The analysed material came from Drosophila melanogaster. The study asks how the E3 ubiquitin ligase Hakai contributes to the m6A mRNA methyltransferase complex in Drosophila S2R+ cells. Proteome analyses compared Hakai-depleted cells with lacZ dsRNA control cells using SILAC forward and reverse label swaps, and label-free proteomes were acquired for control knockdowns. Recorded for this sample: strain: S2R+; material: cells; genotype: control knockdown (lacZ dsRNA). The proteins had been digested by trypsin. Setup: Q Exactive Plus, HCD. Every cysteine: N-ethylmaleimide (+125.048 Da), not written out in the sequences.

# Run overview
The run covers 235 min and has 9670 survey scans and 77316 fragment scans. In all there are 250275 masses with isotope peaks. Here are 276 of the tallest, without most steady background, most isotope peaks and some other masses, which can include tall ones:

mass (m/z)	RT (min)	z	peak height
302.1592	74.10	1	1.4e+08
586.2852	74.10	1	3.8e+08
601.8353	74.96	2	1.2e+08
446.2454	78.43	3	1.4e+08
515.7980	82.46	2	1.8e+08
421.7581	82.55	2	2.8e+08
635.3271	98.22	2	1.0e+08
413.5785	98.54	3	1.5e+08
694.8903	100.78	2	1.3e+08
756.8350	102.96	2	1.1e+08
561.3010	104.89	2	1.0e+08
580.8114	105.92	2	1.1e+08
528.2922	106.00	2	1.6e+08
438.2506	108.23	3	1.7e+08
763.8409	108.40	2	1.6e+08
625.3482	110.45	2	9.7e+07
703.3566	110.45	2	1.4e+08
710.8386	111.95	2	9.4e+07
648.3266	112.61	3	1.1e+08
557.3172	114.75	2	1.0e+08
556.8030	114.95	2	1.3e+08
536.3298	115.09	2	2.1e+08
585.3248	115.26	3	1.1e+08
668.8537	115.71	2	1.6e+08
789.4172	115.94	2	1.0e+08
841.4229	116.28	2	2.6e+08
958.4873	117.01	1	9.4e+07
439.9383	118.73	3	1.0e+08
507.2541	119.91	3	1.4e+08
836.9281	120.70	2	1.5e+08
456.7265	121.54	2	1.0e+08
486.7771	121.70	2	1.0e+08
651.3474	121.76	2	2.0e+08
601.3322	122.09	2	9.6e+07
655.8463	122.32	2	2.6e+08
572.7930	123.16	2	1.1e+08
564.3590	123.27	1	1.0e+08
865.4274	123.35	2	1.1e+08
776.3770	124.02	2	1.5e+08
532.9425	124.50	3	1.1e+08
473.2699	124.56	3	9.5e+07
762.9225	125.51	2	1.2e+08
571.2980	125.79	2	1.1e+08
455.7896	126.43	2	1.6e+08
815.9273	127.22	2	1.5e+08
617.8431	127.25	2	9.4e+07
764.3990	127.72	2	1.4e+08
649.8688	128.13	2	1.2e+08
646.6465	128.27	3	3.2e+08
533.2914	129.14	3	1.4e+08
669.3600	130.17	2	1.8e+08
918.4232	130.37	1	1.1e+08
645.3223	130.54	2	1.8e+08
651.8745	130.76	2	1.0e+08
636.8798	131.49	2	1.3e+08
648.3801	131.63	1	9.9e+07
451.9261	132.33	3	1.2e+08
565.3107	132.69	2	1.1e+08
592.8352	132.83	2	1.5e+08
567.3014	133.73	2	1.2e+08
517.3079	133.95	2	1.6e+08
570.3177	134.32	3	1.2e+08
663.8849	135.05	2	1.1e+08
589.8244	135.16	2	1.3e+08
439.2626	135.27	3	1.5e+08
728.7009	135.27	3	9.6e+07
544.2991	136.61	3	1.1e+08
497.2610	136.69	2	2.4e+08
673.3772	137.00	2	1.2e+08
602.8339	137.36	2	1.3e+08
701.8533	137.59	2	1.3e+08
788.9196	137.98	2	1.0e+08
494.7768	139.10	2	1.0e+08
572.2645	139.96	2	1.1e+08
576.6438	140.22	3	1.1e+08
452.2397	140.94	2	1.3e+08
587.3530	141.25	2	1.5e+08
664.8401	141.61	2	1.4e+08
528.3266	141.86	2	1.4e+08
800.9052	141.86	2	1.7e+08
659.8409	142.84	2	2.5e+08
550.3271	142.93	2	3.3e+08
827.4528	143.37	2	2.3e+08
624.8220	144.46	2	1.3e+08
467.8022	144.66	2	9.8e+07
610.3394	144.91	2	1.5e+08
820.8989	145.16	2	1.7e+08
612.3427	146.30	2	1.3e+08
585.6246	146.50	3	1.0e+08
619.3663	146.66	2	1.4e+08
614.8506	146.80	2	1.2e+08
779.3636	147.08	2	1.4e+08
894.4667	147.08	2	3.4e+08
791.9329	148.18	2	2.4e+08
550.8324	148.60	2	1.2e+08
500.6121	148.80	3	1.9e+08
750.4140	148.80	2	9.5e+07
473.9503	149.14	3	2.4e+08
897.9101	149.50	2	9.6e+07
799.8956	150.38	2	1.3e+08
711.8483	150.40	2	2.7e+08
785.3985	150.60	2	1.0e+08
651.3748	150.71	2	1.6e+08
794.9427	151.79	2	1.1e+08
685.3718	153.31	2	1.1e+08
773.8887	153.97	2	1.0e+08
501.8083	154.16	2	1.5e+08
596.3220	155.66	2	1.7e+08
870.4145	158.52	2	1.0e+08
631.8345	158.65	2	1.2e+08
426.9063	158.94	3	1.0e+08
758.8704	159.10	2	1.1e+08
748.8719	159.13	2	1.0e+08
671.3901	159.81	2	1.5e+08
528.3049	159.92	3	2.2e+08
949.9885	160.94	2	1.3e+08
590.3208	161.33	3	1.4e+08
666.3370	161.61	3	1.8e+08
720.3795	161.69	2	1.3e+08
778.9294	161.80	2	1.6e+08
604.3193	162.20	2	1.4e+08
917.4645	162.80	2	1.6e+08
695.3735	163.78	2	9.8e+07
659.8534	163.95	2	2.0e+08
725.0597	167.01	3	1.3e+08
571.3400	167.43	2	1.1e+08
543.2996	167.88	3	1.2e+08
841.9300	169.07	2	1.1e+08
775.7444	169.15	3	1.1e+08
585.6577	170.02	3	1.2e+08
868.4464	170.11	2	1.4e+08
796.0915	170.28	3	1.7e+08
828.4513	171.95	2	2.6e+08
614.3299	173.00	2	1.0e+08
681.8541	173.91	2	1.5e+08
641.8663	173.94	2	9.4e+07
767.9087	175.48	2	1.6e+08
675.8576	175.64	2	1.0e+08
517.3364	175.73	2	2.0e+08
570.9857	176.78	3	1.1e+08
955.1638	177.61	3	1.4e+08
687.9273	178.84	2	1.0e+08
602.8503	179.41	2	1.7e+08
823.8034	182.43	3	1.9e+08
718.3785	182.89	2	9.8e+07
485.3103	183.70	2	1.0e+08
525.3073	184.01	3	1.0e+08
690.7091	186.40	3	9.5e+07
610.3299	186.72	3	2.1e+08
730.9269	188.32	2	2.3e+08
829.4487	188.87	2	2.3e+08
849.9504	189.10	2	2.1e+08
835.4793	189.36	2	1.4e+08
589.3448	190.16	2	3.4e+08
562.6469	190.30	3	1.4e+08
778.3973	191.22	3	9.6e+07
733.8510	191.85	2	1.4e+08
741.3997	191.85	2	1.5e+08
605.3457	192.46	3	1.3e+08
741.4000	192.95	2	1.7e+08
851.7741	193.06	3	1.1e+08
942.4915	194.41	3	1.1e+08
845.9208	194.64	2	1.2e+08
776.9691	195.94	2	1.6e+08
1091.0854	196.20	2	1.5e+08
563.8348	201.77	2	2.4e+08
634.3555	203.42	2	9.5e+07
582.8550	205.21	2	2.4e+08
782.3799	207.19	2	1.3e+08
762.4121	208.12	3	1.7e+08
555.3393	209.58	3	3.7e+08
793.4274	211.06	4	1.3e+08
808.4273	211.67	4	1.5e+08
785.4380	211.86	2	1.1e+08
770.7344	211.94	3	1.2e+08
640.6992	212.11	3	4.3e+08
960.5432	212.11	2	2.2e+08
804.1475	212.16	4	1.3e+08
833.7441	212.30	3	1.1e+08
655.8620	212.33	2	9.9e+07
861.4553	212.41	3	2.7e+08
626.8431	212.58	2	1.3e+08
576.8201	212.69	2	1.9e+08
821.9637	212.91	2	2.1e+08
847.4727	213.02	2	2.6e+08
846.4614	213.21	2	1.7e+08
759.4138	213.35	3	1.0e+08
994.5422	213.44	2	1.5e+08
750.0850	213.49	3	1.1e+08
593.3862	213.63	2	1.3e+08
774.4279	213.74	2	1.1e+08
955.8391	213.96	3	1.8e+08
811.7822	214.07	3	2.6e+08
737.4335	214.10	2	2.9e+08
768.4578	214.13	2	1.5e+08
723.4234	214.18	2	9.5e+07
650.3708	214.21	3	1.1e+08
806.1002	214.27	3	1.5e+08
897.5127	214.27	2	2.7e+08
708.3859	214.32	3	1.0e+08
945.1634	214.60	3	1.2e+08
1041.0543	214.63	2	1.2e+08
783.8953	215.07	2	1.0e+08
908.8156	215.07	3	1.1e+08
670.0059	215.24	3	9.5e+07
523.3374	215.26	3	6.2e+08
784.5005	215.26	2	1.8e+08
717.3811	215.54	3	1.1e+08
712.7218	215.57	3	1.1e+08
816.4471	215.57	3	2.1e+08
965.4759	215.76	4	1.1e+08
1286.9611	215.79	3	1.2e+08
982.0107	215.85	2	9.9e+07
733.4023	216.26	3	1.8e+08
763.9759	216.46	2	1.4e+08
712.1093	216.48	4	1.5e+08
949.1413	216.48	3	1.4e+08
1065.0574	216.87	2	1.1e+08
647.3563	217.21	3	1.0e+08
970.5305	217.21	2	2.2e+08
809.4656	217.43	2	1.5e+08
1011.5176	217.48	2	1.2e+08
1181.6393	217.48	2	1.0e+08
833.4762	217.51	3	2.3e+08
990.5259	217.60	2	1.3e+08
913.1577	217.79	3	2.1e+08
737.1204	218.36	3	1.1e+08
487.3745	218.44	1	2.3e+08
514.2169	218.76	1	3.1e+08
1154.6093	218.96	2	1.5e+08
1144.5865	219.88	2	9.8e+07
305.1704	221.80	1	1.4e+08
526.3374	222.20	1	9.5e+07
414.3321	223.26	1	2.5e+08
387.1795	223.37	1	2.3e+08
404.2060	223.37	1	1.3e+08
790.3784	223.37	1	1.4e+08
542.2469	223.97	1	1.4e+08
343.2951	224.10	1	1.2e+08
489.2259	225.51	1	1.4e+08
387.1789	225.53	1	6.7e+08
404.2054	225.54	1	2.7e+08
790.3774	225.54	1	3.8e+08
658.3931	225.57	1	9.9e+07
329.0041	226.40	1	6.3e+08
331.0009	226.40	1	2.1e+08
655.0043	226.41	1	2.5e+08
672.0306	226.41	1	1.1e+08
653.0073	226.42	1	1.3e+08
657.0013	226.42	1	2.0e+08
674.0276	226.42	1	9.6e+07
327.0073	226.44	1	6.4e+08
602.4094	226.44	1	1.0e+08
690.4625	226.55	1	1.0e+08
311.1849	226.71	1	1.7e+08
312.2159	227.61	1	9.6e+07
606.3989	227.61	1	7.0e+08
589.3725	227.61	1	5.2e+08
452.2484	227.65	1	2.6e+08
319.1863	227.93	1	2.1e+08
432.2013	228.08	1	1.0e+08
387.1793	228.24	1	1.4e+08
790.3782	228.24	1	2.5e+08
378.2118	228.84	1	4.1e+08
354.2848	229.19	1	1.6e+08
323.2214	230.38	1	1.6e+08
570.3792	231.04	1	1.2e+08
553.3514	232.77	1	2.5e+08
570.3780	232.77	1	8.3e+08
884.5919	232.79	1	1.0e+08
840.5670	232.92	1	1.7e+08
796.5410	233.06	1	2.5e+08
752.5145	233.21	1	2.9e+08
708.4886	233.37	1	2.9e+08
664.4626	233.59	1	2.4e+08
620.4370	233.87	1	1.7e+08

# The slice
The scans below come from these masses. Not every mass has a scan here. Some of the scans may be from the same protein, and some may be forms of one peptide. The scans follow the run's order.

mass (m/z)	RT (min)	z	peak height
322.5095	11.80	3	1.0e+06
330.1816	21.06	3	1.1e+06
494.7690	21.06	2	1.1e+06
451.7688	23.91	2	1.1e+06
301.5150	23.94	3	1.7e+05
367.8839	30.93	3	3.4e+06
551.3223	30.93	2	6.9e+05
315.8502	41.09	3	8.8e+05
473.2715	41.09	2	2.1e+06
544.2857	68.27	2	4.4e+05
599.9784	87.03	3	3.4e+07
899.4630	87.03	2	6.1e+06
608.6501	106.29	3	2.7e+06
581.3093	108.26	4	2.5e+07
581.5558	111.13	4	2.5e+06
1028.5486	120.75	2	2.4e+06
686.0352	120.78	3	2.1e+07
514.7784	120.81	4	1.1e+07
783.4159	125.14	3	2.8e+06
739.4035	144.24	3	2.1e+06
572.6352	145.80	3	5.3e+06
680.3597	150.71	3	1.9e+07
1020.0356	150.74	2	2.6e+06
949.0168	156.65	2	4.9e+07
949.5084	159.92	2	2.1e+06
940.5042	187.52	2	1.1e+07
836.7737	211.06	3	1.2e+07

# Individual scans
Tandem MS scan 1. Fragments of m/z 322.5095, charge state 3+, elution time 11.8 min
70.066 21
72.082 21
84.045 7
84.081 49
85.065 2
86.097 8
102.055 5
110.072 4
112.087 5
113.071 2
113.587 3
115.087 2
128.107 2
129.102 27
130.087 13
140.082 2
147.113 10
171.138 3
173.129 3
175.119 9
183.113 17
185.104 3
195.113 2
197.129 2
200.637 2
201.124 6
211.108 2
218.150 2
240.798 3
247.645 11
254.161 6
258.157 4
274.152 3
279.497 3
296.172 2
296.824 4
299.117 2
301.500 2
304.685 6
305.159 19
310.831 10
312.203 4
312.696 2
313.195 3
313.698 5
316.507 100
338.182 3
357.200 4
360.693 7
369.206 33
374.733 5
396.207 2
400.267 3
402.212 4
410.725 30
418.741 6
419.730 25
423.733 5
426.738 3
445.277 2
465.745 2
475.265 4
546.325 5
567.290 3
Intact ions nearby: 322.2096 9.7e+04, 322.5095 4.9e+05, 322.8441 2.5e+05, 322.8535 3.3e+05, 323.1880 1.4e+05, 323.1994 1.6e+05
Identified fragments: 175.119 y1 | 338.182 y2 | 247.645 y3^2+ | 305.159 y4^2+ | 369.206 y5^2+ | 418.741 y6^2+ | 279.497 y6^3+ | 396.207 b6^2+ | 360.693 y5-NH3^2+ | 211.108 b2-H2O | 102.055 a1 | 201.124 a2 | 316.507 precursor-H2O^3+ | 72.082 Imm-V | 84.045 Imm-E-H2O | 84.081 Imm-K-NH3 | 112.087 Imm-R-NH3
Best candidate: EVKDRYR - 95%
Source protein: Dodeca-satellite-binding protein 1, isoform A (Dp1, Q7KN75)

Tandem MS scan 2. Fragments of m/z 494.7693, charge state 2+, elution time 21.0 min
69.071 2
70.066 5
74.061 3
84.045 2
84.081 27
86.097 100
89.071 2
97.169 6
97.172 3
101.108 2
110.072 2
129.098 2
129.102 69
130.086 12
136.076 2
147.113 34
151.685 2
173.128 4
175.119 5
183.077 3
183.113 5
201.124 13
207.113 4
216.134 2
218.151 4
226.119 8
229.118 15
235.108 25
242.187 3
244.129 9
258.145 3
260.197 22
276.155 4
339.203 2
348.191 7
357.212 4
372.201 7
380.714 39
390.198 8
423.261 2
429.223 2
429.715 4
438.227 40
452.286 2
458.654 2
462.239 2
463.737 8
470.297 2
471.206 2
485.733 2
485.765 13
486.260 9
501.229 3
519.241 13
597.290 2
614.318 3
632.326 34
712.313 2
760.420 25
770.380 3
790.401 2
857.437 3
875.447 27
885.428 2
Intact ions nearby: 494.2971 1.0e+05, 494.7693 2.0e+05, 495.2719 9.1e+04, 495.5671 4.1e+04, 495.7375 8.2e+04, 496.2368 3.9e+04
Identified fragments: 147.113 y1 | 276.155 y2 | 390.198 y3 | 519.241 y4 | 632.326 y5 | 760.420 y6 | 380.714 y6^2+ | 875.447 y7 | 438.227 y7^2+ | 229.118 b2 | 357.212 b3 | 470.297 b4 | 129.102 y1-H2O | 130.086 y1-NH3 | 258.145 y2-H2O | 501.229 y4-H2O | 614.318 y5-H2O | 372.201 y6-NH3^2+ | 857.437 y7-H2O | 429.223 y7-H2O^2+ | 429.715 y7-NH3^2+ | 339.203 b3-H2O | 452.286 b4-H2O | 348.191 b6-H2O^2+ | 201.124 a2 | 485.765 precursor-H2O^2+ | 486.260 precursor-NH3^2+ | 216.134 DK-CO internal | 242.187 KL internal | 244.129 DK internal | 84.045 Imm-E-H2O | 84.081 Imm-K-NH3 | 86.097 Imm-L/I | 101.108 Imm-K
Best candidate: IDKLENEK - 99%
Source protein: Dodeca-satellite-binding protein 1, isoform A (Dp1, Q7KN75)

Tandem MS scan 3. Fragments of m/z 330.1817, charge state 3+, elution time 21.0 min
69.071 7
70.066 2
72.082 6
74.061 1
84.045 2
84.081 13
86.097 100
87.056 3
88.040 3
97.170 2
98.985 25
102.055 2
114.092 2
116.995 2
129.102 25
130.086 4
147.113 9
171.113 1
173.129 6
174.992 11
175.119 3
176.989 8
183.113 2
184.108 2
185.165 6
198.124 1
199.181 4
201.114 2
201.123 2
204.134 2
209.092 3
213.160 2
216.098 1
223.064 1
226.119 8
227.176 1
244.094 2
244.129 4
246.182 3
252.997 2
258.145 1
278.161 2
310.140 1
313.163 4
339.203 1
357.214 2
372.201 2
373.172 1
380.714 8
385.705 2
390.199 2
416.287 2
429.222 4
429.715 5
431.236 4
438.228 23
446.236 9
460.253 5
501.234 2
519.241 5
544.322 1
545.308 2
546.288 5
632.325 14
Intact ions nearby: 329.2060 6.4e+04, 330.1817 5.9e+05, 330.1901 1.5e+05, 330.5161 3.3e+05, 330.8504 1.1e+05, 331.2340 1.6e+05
The same neutral mass as scan 2, at another charge and at about the same time. Recurring here: scan 2's b3, y1, y3, y4, y5, y6^2+ and y7^2+.
Identified fragments: 147.113 y1 | 74.061 y1^2+ | 390.199 y3 | 519.241 y4 | 632.325 y5 | 380.714 y6^2+ | 438.228 y7^2+ | 357.214 b3 | 129.102 y1-H2O | 130.086 y1-NH3 | 258.145 y2-H2O | 373.172 y3-NH3 | 501.234 y4-H2O | 372.201 y6-NH3^2+ | 429.222 y7-H2O^2+ | 429.715 y7-NH3^2+ | 339.203 b3-H2O | 201.123 a2 | 216.098 EN-CO internal | 244.094 EN internal | 244.129 DK internal | 84.045 Imm-E-H2O | 84.081 Imm-K-NH3 | 86.097 Imm-L/I | 87.056 Imm-N | 88.040 Imm-D | 102.055 Imm-E
Best candidate: IDKLENEK - 99%
Source protein: Dodeca-satellite-binding protein 1, isoform A (Dp1, Q7KN75)

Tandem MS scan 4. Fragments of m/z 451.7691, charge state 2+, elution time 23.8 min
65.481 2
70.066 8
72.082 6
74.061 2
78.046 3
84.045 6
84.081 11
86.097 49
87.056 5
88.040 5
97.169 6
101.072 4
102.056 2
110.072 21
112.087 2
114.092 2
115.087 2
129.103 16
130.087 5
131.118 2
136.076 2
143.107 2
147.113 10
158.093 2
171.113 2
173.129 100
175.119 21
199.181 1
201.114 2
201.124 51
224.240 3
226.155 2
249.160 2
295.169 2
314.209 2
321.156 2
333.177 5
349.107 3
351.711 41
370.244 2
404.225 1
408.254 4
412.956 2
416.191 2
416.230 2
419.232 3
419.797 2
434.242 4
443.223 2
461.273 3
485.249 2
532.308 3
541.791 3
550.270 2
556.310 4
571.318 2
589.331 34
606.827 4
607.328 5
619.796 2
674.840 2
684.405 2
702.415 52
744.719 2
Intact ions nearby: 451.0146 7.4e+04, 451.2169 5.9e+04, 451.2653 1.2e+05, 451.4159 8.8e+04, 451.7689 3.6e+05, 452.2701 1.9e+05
Identified fragments: 147.113 y1 | 333.177 y3 | 461.273 y4 | 532.308 y5 | 589.331 y6 | 295.169 y6^2+ | 702.415 y7 | 351.711 y7^2+ | 408.254 y8^2+ | 201.124 b2 | 314.209 b3 | 129.103 y1-H2O | 130.087 y1-NH3 | 571.318 y6-H2O | 684.405 y7-H2O | 173.129 a2 | 171.113 IG internal | 370.244 IGAK internal | 84.045 Imm-E-H2O | 84.081 Imm-K-NH3 | 86.097 Imm-L/I | 102.056 Imm-E
Best candidate: SIIGAKGEK - 99%
Source protein: Dodeca-satellite-binding protein 1, isoform A (Dp1, Q7KN75)

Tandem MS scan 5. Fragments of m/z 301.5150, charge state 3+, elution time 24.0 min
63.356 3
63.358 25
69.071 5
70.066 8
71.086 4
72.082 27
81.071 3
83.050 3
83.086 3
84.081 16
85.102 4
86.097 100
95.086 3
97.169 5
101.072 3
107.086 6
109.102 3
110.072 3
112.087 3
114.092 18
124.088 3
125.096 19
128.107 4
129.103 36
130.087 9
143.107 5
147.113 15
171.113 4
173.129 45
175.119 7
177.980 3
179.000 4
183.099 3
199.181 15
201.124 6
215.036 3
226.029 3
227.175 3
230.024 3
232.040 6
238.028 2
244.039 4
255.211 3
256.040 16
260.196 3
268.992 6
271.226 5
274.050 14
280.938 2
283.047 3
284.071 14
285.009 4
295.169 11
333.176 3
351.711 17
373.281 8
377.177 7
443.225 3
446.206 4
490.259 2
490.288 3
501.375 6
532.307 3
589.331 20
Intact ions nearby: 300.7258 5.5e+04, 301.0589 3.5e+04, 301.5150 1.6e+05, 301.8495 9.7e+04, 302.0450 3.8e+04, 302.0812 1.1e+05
The same neutral mass as scan 4, at another charge and at about the same time. Shared peaks include scan 4's b2, y1, y3, y5, y6, y6^2+ and y7^2+.
Identified fragments: 147.113 y1 | 333.176 y3 | 532.307 y5 | 589.331 y6 | 295.169 y6^2+ | 351.711 y7^2+ | 201.124 b2 | 129.103 y1-H2O | 130.087 y1-NH3 | 173.129 a2 | 84.081 Imm-K-NH3 | 86.097 Imm-L/I
Best candidate: SIIGAKGEK - 98%
Source protein: Dodeca-satellite-binding protein 1, isoform A (Dp1, Q7KN75)

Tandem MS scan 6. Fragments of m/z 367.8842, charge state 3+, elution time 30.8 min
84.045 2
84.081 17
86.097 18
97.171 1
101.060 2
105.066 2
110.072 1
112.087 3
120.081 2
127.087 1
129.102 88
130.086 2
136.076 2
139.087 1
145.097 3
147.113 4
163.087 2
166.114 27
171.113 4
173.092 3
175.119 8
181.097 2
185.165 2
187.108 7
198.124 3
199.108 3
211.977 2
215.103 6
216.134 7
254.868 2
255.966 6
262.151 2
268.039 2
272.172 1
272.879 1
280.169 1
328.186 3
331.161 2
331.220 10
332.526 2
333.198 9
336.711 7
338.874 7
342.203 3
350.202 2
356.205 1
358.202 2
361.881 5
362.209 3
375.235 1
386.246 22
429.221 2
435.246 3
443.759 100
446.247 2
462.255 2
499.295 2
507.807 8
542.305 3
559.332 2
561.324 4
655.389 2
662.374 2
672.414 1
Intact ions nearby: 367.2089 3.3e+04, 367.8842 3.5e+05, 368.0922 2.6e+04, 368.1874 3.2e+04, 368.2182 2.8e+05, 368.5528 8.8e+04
Identified fragments: 175.119 y1 | 331.220 y2 | 166.114 y2^2+ | 446.247 y3 | 559.332 y4 | 280.169 y4^2+ | 672.414 y5 | 336.711 y5^2+ | 386.246 y6^2+ | 443.759 y7^2+ | 507.807 y8^2+ | 338.874 y8^3+ | 216.134 b2 | 331.161 b3 | 429.221 y3-NH3 | 542.305 y4-NH3 | 655.389 y5-NH3 | 435.246 y7-NH3^2+ | 499.295 y8-NH3^2+ | 198.124 b2-H2O | 199.108 b2-NH3 | 361.881 precursor-H2O^3+ | 362.209 precursor-NH3^3+ | 187.108 DV-CO internal | 215.103 DV internal | 328.186 DVI internal | 342.203 IID internal | 84.081 Imm-K-NH3 | 86.097 Imm-L/I | 112.087 Imm-R-NH3
Best candidate: SKDVIIDRR - 99%
Source protein: Dodeca-satellite-binding protein 1, isoform A (Dp1, Q7KN75)

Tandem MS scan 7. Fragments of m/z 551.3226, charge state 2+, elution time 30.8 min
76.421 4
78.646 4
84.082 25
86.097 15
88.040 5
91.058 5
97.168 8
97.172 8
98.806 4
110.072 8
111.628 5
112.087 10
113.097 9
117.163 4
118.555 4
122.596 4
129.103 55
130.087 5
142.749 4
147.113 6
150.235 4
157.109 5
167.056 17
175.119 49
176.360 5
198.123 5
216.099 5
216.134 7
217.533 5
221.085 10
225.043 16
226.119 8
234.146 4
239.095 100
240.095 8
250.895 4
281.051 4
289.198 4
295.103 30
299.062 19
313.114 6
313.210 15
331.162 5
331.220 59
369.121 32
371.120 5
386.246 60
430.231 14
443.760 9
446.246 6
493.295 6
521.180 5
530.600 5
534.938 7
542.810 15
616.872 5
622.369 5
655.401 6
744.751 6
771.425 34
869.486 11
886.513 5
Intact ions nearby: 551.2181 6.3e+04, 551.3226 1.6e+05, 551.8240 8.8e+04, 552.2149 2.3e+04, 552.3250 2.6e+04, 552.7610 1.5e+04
Same neutral mass as scan 6, at another charge and at about the same time. Recurring here: scan 6's b2, b3, y1, y2, y3, y6^2+ and y7^2+.
Identified fragments: 175.119 y1 | 331.220 y2 | 446.246 y3 | 386.246 y6^2+ | 886.513 y7 | 443.760 y7^2+ | 216.134 b2 | 331.162 b3 | 430.231 b4 | 771.425 b7 | 157.109 y1-H2O | 313.210 y2-H2O | 869.486 y7-NH3 | 198.123 b2-H2O | 542.810 precursor-NH3^2+ | 84.082 Imm-K-NH3 | 86.097 Imm-L/I | 88.040 Imm-D | 112.087 Imm-R-NH3
Best candidate: SKDVIIDRR - 99%
Source protein: Dodeca-satellite-binding protein 1, isoform A (Dp1, Q7KN75)

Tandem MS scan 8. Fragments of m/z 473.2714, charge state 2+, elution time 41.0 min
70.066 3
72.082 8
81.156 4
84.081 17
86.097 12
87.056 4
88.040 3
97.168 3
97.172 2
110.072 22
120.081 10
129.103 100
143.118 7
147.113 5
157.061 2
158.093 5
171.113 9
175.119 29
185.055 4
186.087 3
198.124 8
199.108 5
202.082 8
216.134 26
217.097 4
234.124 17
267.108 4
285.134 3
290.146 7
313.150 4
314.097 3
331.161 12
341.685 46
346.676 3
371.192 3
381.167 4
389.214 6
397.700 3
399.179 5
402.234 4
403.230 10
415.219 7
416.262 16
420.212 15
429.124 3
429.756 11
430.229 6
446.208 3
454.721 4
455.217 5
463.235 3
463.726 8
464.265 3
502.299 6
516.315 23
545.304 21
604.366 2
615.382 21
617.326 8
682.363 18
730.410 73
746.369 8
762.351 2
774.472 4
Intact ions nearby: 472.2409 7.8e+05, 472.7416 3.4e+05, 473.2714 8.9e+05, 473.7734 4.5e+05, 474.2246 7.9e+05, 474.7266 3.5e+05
Compared with scan 7, this peptide measures about 156.10 Da lighter. Recurring here: that scan's b2, b3, b4 and y1. Moved by the same mass: scan 7's y3 to 290.146 (y2 here), y7 to 730.410 (y6 here).
Identified fragments: 175.119 y1 | 290.146 y2 | 403.230 y3 | 516.315 y4 | 615.382 y5 | 730.410 y6 | 429.756 y7^2+ | 216.134 b2 | 331.161 b3 | 430.229 b4 | 158.093 y1-NH3 | 198.124 b2-H2O | 199.108 b2-NH3 | 313.150 b3-H2O | 402.234 a4 | 464.265 precursor-H2O^2+ | 72.082 Imm-V | 84.081 Imm-K-NH3 | 86.097 Imm-L/I | 88.040 Imm-D
Best candidate: SKDVIIDR - 99%
Source protein: Dodeca-satellite-binding protein 1, isoform A (Dp1, Q7KN75)
Probably co-isolated: NFHEGLAR, charge 2, m/z 472.24; its peaks: 399.179 b3 | 416.262 y4 | 545.304 y5 | 682.363 y6

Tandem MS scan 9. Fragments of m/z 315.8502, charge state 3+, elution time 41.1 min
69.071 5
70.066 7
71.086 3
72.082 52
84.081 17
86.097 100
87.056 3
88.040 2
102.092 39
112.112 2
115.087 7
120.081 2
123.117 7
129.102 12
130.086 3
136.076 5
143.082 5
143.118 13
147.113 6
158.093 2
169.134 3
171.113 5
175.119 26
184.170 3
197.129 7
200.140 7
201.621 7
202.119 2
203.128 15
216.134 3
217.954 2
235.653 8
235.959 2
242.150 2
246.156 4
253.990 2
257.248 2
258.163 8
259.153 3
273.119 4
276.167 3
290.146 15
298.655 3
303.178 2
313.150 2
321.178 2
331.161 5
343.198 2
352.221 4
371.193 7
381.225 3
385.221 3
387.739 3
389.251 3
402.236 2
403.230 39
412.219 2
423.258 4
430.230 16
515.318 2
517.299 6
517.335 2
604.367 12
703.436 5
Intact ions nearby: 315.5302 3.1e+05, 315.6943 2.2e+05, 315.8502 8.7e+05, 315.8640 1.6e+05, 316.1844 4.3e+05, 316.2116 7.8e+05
Same neutral mass as scan 8, at another charge and at about the same time. The peaks in common include that scan's b2, b3, b4, y1, y2 and y3.
Identified fragments: 175.119 y1 | 290.146 y2 | 403.230 y3 | 202.119 y3^2+ | 216.134 b2 | 331.161 b3 | 430.230 b4 | 158.093 y1-NH3 | 273.119 y2-NH3 | 385.221 y3-H2O | 313.150 b3-H2O | 412.219 b4-H2O | 402.236 a4 | 343.198 KDV internal | 72.082 Imm-V | 84.081 Imm-K-NH3 | 86.097 Imm-L/I | 88.040 Imm-D
Best candidate: SKDVIIDR - 99%
Source protein: Dodeca-satellite-binding protein 1, isoform A (Dp1, Q7KN75)

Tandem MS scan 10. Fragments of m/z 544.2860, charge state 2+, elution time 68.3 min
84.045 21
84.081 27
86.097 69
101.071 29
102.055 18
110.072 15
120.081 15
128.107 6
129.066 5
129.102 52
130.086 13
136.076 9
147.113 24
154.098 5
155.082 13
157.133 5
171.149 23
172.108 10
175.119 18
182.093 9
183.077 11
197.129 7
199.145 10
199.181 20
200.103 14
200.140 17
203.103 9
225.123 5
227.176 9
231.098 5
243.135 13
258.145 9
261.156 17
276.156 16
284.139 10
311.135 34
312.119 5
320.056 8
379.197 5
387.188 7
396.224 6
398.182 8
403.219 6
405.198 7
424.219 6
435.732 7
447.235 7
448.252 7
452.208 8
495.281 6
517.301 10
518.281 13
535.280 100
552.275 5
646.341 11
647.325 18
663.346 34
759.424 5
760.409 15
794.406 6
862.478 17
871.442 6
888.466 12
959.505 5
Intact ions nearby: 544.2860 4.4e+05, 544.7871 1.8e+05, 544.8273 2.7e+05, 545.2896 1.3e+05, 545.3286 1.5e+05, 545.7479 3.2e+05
Identified fragments: 147.113 y1 | 276.156 y2 | 405.198 y3 | 518.281 y4 | 647.325 y5 | 760.409 y6 | 888.466 y7 | 959.505 y8 | 200.103 b2 | 129.102 y1-H2O | 130.086 y1-NH3 | 258.145 y2-H2O | 387.188 y3-H2O | 871.442 y7-NH3 | 435.732 y7-H2O^2+ | 182.093 b2-H2O | 183.077 b2-NH3 | 311.135 b3-NH3 | 424.219 b4-NH3 | 552.275 b5-H2O | 794.406 b7-H2O | 101.071 a1 | 172.108 a2 | 535.280 precursor-H2O^2+ | 225.123 LE-H2O internal | 243.135 LE internal | 84.045 Imm-E-H2O | 84.081 Imm-K-NH3 | 86.097 Imm-L/I | 102.055 Imm-E
Best candidate: QAQLELQ(+0.98)EK - 99%
Source protein: Dodeca-satellite-binding protein 1, isoform A (Dp1, Q7KN75)

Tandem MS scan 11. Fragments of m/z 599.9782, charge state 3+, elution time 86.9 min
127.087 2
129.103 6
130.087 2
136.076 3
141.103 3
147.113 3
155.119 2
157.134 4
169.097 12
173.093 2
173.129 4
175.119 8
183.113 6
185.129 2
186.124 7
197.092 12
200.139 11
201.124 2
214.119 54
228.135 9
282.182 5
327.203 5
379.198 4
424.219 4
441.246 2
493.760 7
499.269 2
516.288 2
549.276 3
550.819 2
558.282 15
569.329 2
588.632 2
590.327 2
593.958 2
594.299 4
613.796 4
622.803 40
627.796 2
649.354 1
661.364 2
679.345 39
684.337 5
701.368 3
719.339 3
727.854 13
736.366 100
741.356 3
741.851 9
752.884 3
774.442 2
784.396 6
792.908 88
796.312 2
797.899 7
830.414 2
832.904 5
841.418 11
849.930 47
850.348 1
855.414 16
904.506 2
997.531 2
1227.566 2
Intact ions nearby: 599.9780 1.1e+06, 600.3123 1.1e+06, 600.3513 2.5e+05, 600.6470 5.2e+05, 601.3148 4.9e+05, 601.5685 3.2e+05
Identified fragments: 175.119 y1 | 516.288 y4 | 701.368 y6 | 830.414 y7 | 493.760 y8^2+ | 558.282 y9^2+ | 622.803 y10^2+ | 679.345 y11^2+ | 736.366 y12^2+ | 792.908 y13^2+ | 849.930 y14^2+ | 214.119 b2 | 327.203 b3 | 441.246 b4 | 684.337 y6-NH3 | 1227.566 y10-NH3 | 613.796 y10-H2O^2+ | 727.854 y12-NH3^2+ | 784.396 y13-NH3^2+ | 841.418 y14-NH3^2+ | 197.092 b2-NH3 | 424.219 b4-NH3 | 186.124 a2 | 594.299 precursor-NH3^3+ | 200.139 NI-CO internal | 228.135 NI internal
Best candidate: VNINIEEREGQNNIR - 99%
Source protein: Dodeca-satellite-binding protein 1, isoform A (Dp1, Q7KN75)

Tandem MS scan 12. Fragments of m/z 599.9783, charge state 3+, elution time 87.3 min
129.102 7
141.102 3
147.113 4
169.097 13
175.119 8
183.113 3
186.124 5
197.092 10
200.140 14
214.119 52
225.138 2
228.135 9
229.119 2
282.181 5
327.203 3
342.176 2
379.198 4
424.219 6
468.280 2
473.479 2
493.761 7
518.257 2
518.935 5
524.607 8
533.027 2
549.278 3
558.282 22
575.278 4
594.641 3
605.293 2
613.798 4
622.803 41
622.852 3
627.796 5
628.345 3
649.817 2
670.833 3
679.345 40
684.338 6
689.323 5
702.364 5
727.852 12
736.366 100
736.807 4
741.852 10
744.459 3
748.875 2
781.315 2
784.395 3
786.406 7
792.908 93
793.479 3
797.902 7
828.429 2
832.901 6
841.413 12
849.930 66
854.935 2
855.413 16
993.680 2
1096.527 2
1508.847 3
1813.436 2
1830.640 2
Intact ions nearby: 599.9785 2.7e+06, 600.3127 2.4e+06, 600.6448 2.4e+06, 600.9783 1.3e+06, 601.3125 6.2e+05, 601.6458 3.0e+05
The same precursor as scan 11 and at about the same time. Shared peaks include that scan's y1, y8^2+, y9^2+, y10^2+, y11^2+, y12^2+, y13^2+ and y14^2+.
Identified fragments: 175.119 y1 | 493.761 y8^2+ | 558.282 y9^2+ | 622.803 y10^2+ | 679.345 y11^2+ | 736.366 y12^2+ | 792.908 y13^2+ | 849.930 y14^2+ | 214.119 b2 | 327.203 b3 | 549.278 b9^2+ | 684.338 y6-NH3 | 613.798 y10-H2O^2+ | 670.833 y11-NH3^2+ | 727.852 y12-NH3^2+ | 784.395 y13-NH3^2+ | 841.413 y14-NH3^2+ | 197.092 b2-NH3 | 424.219 b4-NH3 | 186.124 a2 | 200.140 NI-CO internal | 228.135 NI internal | 342.176 NIN internal
Best candidate: VNINIEEREGQNNIR - 99%
Source protein: Dodeca-satellite-binding protein 1, isoform A (Dp1, Q7KN75)

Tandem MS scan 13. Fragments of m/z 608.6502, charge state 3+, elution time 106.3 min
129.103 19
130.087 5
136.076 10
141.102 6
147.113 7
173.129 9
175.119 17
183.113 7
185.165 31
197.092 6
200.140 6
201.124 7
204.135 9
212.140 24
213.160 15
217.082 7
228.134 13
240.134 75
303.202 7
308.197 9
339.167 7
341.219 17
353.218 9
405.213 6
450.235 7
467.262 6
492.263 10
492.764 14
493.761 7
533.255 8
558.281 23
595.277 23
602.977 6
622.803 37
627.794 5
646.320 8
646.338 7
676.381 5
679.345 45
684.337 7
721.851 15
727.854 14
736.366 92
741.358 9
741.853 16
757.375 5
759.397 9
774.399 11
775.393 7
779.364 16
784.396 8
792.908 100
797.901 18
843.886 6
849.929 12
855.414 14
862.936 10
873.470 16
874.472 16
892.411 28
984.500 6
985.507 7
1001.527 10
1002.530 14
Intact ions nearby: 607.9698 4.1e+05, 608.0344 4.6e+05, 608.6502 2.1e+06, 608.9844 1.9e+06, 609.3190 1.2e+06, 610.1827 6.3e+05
Against scan 12, the neutral mass is about 26.02 Da heavier. Shared peaks include that scan's y1, y8^2+, y9^2+, y10^2+, y11^2+, y12^2+, y13^2+ and y14^2+. Shifted by that mass: that scan's b2 to 240.134, b3 to 353.218.
Identified fragments: 175.119 y1 | 493.761 y8^2+ | 558.281 y9^2+ | 622.803 y10^2+ | 679.345 y11^2+ | 736.366 y12^2+ | 792.908 y13^2+ | 849.929 y14^2+ | 240.134 b2 | 353.218 b3 | 467.262 b4 | 684.337 y6-NH3 | 727.854 y12-NH3^2+ | 784.396 y13-NH3^2+ | 450.235 b4-NH3 | 646.320 b11-NH3^2+ | 212.140 a2 | 602.977 precursor-NH3^3+ | 200.140 NI-CO internal | 228.134 NI internal | 341.219 INI internal
Best candidate: (+26.02)-VNINIEEREGQNNIR - 55%
Source protein: Dodeca-satellite-binding protein 1, isoform A (Dp1, Q7KN75), if the peptide is right

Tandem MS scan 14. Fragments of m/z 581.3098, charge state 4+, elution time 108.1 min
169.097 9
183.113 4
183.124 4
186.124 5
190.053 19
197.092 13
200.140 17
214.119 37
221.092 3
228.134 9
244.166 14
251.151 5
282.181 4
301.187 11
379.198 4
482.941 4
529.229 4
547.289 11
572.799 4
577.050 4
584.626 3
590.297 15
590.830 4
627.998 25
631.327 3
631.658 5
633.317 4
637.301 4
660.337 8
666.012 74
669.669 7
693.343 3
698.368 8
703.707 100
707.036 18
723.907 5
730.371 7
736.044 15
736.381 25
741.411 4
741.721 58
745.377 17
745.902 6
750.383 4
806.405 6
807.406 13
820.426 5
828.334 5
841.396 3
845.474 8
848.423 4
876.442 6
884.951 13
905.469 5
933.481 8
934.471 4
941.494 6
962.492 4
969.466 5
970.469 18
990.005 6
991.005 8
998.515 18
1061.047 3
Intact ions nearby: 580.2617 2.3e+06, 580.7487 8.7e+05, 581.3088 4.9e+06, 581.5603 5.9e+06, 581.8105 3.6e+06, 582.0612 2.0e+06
Compared with scan 12, the neutral mass is about 524.30 Da heavier. Recurring here: scan 12's b2. Shifted by that mass, divided by the ion's charge: scan 12's y9^2+ to 820.426 (y14^2+ here), y10^2+ to 884.951 (y15^2+ here), y11^2+ to 941.494 (y16^2+ here), y12^2+ to 998.515 (y17^2+ here).
Identified fragments: 244.166 y2 | 301.187 y3 | 820.426 y14^2+ | 547.289 y14^3+ | 884.951 y15^2+ | 590.297 y15^3+ | 941.494 y16^2+ | 627.998 y16^3+ | 998.515 y17^2+ | 666.012 y17^3+ | 703.707 y18^3+ | 741.721 y19^3+ | 214.119 b2 | 876.442 y15-NH3^2+ | 990.005 y17-NH3^2+ | 197.092 b2-NH3 | 186.124 a2 | 577.050 precursor-NH3^4+ | 200.140 NI-CO internal | 228.134 NI internal
Best candidate: VNINIEEREGQNNIRIEGPK - 90%
Source protein: Dodeca-satellite-binding protein 1, isoform A (Dp1, Q7KN75)

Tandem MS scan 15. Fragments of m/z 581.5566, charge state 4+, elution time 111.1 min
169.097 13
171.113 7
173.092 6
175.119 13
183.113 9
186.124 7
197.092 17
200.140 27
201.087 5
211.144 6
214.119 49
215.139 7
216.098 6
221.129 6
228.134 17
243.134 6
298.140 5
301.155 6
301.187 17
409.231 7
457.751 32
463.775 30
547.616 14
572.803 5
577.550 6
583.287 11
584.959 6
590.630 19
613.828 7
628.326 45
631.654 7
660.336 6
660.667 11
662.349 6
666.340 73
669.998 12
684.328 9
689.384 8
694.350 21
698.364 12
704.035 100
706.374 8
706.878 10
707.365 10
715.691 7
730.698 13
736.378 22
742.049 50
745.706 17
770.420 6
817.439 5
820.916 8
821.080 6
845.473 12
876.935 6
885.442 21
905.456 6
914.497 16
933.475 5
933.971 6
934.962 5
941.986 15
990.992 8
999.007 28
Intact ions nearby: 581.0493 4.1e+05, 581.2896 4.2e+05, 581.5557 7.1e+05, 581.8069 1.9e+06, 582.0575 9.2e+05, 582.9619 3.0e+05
Compared with scan 14, the neutral mass is about 0.99 Da heavier. The peaks in common include scan 14's b2 and y3. Moved by the same mass, divided by the ion's charge: that scan's y14^2+ to 820.916, y14^3+ to 547.616, y15^2+ to 885.442, y15^3+ to 590.630, y16^2+ to 941.986.
Identified fragments: 301.187 y3 | 463.775 y8^2+ | 613.828 y11^2+ | 820.916 y14^2+ | 547.616 y14^3+ | 885.442 y15^2+ | 590.630 y15^3+ | 941.986 y16^2+ | 628.326 y16^3+ | 999.007 y17^2+ | 666.340 y17^3+ | 704.035 y18^3+ | 742.049 y19^3+ | 214.119 b2 | 876.935 y15-NH3^2+ | 933.475 y16-NH3^2+ | 197.092 b2-NH3 | 186.124 a2 | 200.140 NI-CO internal | 215.139 IE-CO internal | 228.134 NI internal | 243.134 IE internal | 933.971 y16-NH3^2+ iso1
Best candidate: VNINIEEREGQN(+0.98)NIRIEGPK - 55% / VNINIEEREGQ(+0.98)NNIRIEGPK - 30%
Source protein: Dodeca-satellite-binding protein 1, isoform A (Dp1, Q7KN75)

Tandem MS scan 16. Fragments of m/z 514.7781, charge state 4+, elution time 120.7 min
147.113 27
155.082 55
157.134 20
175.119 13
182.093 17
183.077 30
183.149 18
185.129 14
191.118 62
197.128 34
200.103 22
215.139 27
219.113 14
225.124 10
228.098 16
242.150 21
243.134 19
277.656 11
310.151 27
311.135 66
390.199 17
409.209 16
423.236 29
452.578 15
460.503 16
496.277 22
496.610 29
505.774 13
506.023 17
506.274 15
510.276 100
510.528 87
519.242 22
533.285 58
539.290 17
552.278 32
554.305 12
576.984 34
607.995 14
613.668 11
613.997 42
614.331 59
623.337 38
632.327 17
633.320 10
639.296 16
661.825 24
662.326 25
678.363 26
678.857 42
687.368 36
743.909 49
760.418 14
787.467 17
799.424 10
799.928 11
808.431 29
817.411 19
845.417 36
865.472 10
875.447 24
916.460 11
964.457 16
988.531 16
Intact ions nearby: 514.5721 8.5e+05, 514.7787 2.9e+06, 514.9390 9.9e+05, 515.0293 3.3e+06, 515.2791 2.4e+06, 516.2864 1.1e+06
Compared with scan 2, this peptide measures about 1067.56 Da heavier. Recurring here: scan 2's y1, y3, y4, y5, y6 and y7.
Identified fragments: 147.113 y1 | 390.199 y3 | 519.242 y4 | 632.327 y5 | 760.418 y6 | 875.447 y7 | 988.531 y8 | 623.337 y10^2+ | 687.368 y11^2+ | 743.909 y12^2+ | 496.277 y12^3+ | 808.431 y13^2+ | 539.290 y13^3+ | 576.984 y14^3+ | 200.103 b2 | 614.331 y10-H2O^2+ | 678.363 y11-H2O^2+ | 678.857 y11-NH3^2+ | 799.424 y13-H2O^2+ | 182.093 b2-H2O | 183.077 b2-NH3 | 310.151 b3-H2O | 311.135 b3-NH3 | 423.236 b4-H2O | 552.278 b5-H2O | 510.276 precursor-H2O^4+ | 510.528 precursor-NH3^4+ | 215.139 LE-CO internal | 225.124 LE-H2O internal | 242.150 QL internal | 243.134 LE internal | 496.610 y12^3+ iso1 | 799.928 y13-H2O^2+ iso1
Best candidate: QAQLELQEKIDKLENEK - 99%
Source protein: Dodeca-satellite-binding protein 1, isoform A (Dp1, Q7KN75)

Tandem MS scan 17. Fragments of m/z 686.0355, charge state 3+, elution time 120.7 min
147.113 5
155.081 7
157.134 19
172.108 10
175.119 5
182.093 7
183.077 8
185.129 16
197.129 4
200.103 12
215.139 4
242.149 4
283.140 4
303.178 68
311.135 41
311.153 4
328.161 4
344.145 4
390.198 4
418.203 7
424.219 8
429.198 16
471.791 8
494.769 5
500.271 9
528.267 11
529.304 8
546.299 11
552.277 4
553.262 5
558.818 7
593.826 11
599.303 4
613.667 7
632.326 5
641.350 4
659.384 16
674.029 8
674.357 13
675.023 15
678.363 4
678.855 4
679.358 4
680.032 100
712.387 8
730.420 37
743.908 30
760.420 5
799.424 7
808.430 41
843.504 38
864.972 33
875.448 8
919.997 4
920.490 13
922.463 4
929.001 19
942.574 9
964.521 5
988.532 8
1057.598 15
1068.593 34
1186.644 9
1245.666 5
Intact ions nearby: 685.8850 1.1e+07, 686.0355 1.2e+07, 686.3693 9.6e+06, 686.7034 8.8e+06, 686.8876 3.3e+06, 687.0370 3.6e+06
Same neutral mass as scan 16, in a different charge state and at about the same time. Recurring here: scan 16's y1, y3, y5, y6, y7, y8, y12^2+ and y13^2+.
Identified fragments: 147.113 y1 | 390.198 y3 | 632.326 y5 | 760.420 y6 | 875.448 y7 | 988.532 y8 | 494.769 y8^2+ | 558.818 y9^2+ | 1245.666 y10 | 743.908 y12^2+ | 808.430 y13^2+ | 864.972 y14^2+ | 929.001 y15^2+ | 964.521 y16^2+ | 200.103 b2 | 328.161 b3 | 678.363 y11-H2O^2+ | 678.855 y11-NH3^2+ | 799.424 y13-H2O^2+ | 919.997 y15-H2O^2+ | 920.490 y15-NH3^2+ | 182.093 b2-H2O | 183.077 b2-NH3 | 311.135 b3-NH3 | 424.219 b4-NH3 | 552.277 b5-H2O | 553.262 b5-NH3 | 922.463 b8-H2O | 172.108 a2 | 680.032 precursor-H2O^3+ | 242.149 QL internal | 679.358 y11-NH3^2+ iso1
Best candidate: QAQLELQEKIDKLENEK - 99%
Source protein: Dodeca-satellite-binding protein 1, isoform A (Dp1, Q7KN75)

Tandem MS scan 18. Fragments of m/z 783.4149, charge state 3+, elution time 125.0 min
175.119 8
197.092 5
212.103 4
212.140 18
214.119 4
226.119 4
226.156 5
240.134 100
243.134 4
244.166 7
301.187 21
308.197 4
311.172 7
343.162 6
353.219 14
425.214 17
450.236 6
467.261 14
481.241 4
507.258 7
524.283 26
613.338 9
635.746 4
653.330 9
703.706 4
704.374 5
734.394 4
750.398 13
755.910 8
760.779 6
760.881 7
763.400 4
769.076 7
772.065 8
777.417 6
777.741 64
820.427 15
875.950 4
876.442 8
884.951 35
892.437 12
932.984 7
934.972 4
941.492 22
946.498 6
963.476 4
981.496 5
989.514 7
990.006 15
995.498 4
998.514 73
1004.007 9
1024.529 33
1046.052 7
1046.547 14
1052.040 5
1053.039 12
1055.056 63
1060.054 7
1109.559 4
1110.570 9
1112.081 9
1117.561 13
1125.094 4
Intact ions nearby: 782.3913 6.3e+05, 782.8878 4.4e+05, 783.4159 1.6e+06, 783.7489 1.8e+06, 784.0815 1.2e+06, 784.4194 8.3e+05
Compared with scan 14, this peptide measures about 26.01 Da heavier. Recurring here: that scan's y2, y3, y14^2+, y15^2+, y16^2+, y17^2+ and y18^3+. Moved by the same mass: scan 14's b2 to 240.134.
Identified fragments: 244.166 y2 | 301.187 y3 | 613.338 y11^2+ | 755.910 y13^2+ | 820.427 y14^2+ | 884.951 y15^2+ | 941.492 y16^2+ | 998.514 y17^2+ | 1055.056 y18^2+ | 703.706 y18^3+ | 1112.081 y19^2+ | 240.134 b2 | 353.219 b3 | 467.261 b4 | 1024.529 b17^2+ | 1053.039 b18^2+ | 226.156 y2-H2O | 875.950 y15-H2O^2+ | 876.442 y15-NH3^2+ | 932.984 y16-NH3^2+ | 989.514 y17-H2O^2+ | 990.006 y17-NH3^2+ | 1046.052 y18-H2O^2+ | 1046.547 y18-NH3^2+ | 450.236 b4-NH3 | 212.140 a2 | 777.417 precursor-H2O^3+ | 777.741 precursor-NH3^3+ | 243.134 IE internal
Best candidate: (+26.02)-VNINIEEREGQNNIRIEGPK - 65%
Source protein: Dodeca-satellite-binding protein 1, isoform A (Dp1, Q7KN75), if the peptide is right

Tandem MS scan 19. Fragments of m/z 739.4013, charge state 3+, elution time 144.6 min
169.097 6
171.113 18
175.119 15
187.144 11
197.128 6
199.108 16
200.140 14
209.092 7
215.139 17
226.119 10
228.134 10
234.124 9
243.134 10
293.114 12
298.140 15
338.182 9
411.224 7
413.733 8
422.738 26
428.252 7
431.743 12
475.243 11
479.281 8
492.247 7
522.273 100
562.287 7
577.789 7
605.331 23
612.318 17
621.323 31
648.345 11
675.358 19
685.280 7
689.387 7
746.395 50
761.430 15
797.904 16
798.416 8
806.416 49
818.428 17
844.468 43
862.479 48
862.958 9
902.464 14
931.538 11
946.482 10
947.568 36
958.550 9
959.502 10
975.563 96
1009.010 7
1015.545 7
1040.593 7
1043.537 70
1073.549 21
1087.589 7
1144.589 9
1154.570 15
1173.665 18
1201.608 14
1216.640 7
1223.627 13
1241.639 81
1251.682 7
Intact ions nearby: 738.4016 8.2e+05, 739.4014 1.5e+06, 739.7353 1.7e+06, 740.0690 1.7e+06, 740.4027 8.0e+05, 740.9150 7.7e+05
Identified fragments: 689.387 y6 | 818.428 y7 | 946.482 y8 | 1043.537 y9 | 522.273 y9^2+ | 1144.589 y10 | 1241.639 y11 | 621.323 y11^2+ | 648.345 b5 | 761.430 b6 | 862.479 b7 | 431.743 b7^2+ | 975.563 b8 | 1173.665 b10 | 1223.627 y11-H2O | 612.318 y11-H2O^2+ | 844.468 b7-H2O | 422.738 b7-H2O^2+ | 479.281 b8-H2O^2+ | 862.958 b15-H2O^2+ | 947.568 a8 | 171.113 PT-CO internal | 187.144 TI-CO internal | 197.128 TI-H2O internal | 199.108 PT internal | 200.140 QV-CO internal | 215.139 TI internal | 226.119 PQ internal | 228.134 QV internal | 685.280 PQENTD internal
Best candidate: YRQVTITIPTPQENTDIVK - 99%
Source protein: Dodeca-satellite-binding protein 1, isoform A (Dp1, Q7KN75)

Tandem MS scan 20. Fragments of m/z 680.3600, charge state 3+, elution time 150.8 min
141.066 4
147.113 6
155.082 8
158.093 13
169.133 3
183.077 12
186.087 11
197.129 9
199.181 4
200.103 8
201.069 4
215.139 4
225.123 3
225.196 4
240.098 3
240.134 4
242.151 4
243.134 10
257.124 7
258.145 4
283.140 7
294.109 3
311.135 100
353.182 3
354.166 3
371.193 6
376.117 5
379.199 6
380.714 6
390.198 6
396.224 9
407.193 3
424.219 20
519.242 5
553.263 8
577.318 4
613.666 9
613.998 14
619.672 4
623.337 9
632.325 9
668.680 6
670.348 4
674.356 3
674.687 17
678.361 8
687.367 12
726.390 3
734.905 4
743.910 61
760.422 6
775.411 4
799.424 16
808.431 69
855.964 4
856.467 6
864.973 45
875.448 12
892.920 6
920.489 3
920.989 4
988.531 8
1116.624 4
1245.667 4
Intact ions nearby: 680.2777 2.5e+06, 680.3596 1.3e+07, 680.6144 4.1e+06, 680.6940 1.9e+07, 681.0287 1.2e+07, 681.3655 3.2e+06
Compared with scan 16, the neutral mass is about 17.03 Da lighter. The peaks in common include that scan's y5, y6, y7, y8, y10^2+, y11^2+, y12^2+ and y13^2+. Moved by the same mass: that scan's b2 to 183.077.
Identified fragments: 147.113 y1 | 390.198 y3 | 519.242 y4 | 632.325 y5 | 760.422 y6 | 380.714 y6^2+ | 875.448 y7 | 988.531 y8 | 1116.624 y9 | 1245.667 y10 | 623.337 y10^2+ | 687.367 y11^2+ | 743.910 y12^2+ | 808.431 y13^2+ | 864.973 y14^2+ | 619.672 y15^3+ | 183.077 b2 | 311.135 b3 | 424.219 b4 | 553.263 b5 | 258.145 y2-H2O | 678.361 y11-H2O^2+ | 734.905 y12-H2O^2+ | 799.424 y13-H2O^2+ | 855.964 y14-H2O^2+ | 856.467 y14-NH3^2+ | 920.489 y15-NH3^2+ | 294.109 b3-NH3 | 407.193 b4-NH3 | 155.082 a2 | 283.140 a3 | 396.224 a4 | 674.356 precursor-H2O^3+ | 674.687 precursor-NH3^3+ | 200.103 AQ internal | 215.139 LE-CO internal | 225.123 LE-H2O internal | 242.151 QL internal | 243.134 LE internal | 353.182 QLE-H2O internal | 371.193 QLE internal | 920.989 y15-NH3^2+ iso1
Best candidate: (-17.03)-QAQLELQEKIDKLENEK - 99%
Source protein: Dodeca-satellite-binding protein 1, isoform A (Dp1, Q7KN75)

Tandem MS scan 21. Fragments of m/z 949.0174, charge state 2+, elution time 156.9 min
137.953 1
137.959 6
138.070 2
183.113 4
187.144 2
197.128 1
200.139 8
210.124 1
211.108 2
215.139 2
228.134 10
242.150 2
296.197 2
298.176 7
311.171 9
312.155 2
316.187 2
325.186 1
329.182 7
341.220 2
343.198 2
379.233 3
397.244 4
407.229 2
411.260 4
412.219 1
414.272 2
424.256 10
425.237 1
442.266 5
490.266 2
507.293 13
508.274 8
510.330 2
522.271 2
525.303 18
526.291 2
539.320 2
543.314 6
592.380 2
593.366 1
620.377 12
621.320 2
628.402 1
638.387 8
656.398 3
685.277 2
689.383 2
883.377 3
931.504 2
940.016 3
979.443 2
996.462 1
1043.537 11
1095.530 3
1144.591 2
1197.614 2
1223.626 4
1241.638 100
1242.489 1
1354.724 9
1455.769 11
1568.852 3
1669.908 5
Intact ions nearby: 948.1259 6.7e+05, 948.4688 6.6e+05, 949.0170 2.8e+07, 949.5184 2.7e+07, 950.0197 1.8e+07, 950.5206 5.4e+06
Relative to scan 19, the neutral mass is about 319.16 Da lighter. Shared peaks include scan 19's y6, y9, y9^2+, y10, y11 and y11^2+. Moved by the same mass: scan 19's b5 to 329.182 (b3 here), b6 to 442.266 (b4 here), b7 to 543.314 (b5 here), b8 to 656.398 (b6 here).
Identified fragments: 689.383 y6 | 1043.537 y9 | 522.271 y9^2+ | 1144.591 y10 | 1241.638 y11 | 621.320 y11^2+ | 1354.724 y12 | 1455.769 y13 | 1568.852 y14 | 1669.908 y15 | 228.134 b2 | 329.182 b3 | 442.266 b4 | 543.314 b5 | 656.398 b6 | 1223.626 y11-H2O | 210.124 b2-H2O | 211.108 b2-NH3 | 311.171 b3-H2O | 312.155 b3-NH3 | 424.256 b4-H2O | 425.237 b4-NH3 | 525.303 b5-H2O | 526.291 b5-NH3 | 638.387 b6-H2O | 200.139 a2 | 414.272 a4 | 628.402 a6 | 940.016 precursor-H2O^2+ | 187.144 TI-CO internal | 197.128 TI-H2O internal | 215.139 TI internal | 298.176 TIT-H2O internal | 316.187 TIT internal | 685.277 PQENTD internal
Best candidate: QVTITIPTPQENTDIVK - 99%
Source protein: Dodeca-satellite-binding protein 1, isoform A (Dp1, Q7KN75)

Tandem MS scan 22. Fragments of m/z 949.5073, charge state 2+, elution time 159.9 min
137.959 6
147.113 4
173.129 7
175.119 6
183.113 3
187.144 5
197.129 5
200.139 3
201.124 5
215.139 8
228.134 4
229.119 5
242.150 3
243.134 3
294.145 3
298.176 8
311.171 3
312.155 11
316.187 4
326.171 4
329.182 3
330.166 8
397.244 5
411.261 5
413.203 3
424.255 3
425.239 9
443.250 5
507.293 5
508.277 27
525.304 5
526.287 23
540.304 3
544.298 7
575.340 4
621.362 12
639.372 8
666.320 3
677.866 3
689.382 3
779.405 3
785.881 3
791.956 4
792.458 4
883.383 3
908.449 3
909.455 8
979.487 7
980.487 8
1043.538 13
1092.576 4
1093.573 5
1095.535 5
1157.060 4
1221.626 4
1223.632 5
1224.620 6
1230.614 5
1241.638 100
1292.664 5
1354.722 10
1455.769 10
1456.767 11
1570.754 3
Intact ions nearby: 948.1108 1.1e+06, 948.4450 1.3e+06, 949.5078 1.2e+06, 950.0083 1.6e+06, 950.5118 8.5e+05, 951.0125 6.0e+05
Against scan 21, this peptide measures about 0.98 Da heavier. Shared peaks include that scan's y6, y9, y11, y12 and y13. Shifted by that mass: that scan's b2 to 229.119, b3 to 330.166, b4 to 443.250, b5 to 544.298.
Identified fragments: 147.113 y1 | 575.340 y5 | 689.382 y6 | 1043.538 y9 | 1241.638 y11 | 1354.722 y12 | 677.866 y12^2+ | 1455.769 y13 | 229.119 b2 | 330.166 b3 | 443.250 b4 | 544.298 b5 | 1223.632 y11-H2O | 1224.620 y11-NH3 | 312.155 b3-H2O | 425.239 b4-H2O | 526.287 b5-H2O | 639.372 b6-H2O | 201.124 a2 | 187.144 TI-CO internal | 197.129 TI-H2O internal | 215.139 TI internal | 298.176 TIT-H2O internal | 316.187 TIT internal | 1456.767 y13 iso1
Best candidate: Q(+0.98)VTITIPTPQENTDIVK - 95%
Source protein: Dodeca-satellite-binding protein 1, isoform A (Dp1, Q7KN75)

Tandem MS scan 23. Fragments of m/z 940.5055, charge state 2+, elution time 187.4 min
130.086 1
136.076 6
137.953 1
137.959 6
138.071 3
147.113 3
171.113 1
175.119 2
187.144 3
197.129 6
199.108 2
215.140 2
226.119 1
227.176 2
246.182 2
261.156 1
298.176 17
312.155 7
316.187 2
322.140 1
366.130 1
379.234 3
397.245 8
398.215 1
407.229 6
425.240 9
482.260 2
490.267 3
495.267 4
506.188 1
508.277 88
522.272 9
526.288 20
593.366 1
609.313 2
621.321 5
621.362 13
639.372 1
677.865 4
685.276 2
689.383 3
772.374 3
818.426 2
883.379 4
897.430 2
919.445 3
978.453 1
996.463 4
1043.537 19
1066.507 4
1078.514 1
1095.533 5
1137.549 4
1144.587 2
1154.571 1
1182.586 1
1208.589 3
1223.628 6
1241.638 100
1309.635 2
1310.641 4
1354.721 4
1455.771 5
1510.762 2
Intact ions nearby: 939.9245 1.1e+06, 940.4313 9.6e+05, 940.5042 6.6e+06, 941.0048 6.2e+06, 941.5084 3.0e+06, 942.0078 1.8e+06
Compared with scan 21, the neutral mass is about 17.02 Da lighter. The peaks in common include that scan's y6, y9, y9^2+, y10, y11, y11^2+, y12 and y13. Moved by the same mass: scan 21's b3 to 312.155, b4 to 425.240, b5 to 526.288, b6 to 639.372.
Identified fragments: 147.113 y1 | 246.182 y2 | 689.383 y6 | 818.426 y7 | 1043.537 y9 | 522.272 y9^2+ | 1144.587 y10 | 1241.638 y11 | 621.321 y11^2+ | 1354.721 y12 | 677.865 y12^2+ | 1455.771 y13 | 312.155 b3 | 425.240 b4 | 526.288 b5 | 639.372 b6 | 130.086 y1-NH3 | 1223.628 y11-H2O | 407.229 b4-H2O | 508.277 b5-H2O | 621.362 b6-H2O | 397.245 a4 | 171.113 PT-CO internal | 187.144 TI-CO internal | 197.129 TI-H2O internal | 199.108 PT internal | 215.140 TI internal | 226.119 PQ internal | 298.176 TIT-H2O internal | 316.187 TIT internal | 685.276 PQENTD internal
Best candidate: (-17.03)-QVTITIPTPQENTDIVK - 99%
Source protein: Dodeca-satellite-binding protein 1, isoform A (Dp1, Q7KN75)

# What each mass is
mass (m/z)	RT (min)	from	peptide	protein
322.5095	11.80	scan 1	EVKDRYR	Dp1
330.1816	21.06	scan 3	IDKLENEK	Dp1
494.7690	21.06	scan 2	IDKLENEK	Dp1
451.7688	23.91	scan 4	SIIGAKGEK	Dp1
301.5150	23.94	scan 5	SIIGAKGEK	Dp1
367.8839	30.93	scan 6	SKDVIIDRR	Dp1
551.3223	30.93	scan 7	SKDVIIDRR	Dp1
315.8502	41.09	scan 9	SKDVIIDR	Dp1
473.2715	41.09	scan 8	SKDVIIDR	Dp1
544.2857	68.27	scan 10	QAQLELQ(+0.98)EK	Dp1
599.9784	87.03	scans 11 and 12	VNINIEEREGQNNIR	Dp1
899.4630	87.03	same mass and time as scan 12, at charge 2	VNINIEEREGQNNIR	Dp1
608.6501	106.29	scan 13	(+26.02)-VNINIEEREGQNNIR (uncertain)	Dp1, if the peptide is right
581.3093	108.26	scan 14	VNINIEEREGQNNIRIEGPK	Dp1
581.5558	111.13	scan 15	VNINIEEREGQN(+0.98)NIRIEGPK (site uncertain)	Dp1
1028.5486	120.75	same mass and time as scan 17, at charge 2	QAQLELQEKIDKLENEK	Dp1
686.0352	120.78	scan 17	QAQLELQEKIDKLENEK	Dp1
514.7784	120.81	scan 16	QAQLELQEKIDKLENEK	Dp1
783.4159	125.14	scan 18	(+26.02)-VNINIEEREGQNNIRIEGPK (uncertain)	Dp1, if the peptide is right
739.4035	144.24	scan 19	YRQVTITIPTPQENTDIVK	Dp1
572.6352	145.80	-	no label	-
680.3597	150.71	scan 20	(-17.03)-QAQLELQEKIDKLENEK	Dp1
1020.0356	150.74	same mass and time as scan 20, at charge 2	(-17.03)-QAQLELQEKIDKLENEK	Dp1
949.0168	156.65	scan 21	QVTITIPTPQENTDIVK	Dp1
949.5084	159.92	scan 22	Q(+0.98)VTITIPTPQENTDIVK	Dp1
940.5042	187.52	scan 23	(-17.03)-QVTITIPTPQENTDIVK	Dp1
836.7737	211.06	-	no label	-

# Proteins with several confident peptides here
- Scans 1, 2, 3, 4, 5, 6, 7, 8, 9, 10, 11, 12, 14, 15, 16, 17, 19, 20, 21, 22 and 23: 11 peptides of Dodeca-satellite-binding protein 1, isoform A (Dp1, Q7KN75). These scans cover residues 483-502, 507-532, 536-544 and 547-570 of its 1301 residues. Scans 13 and 18 may belong here too.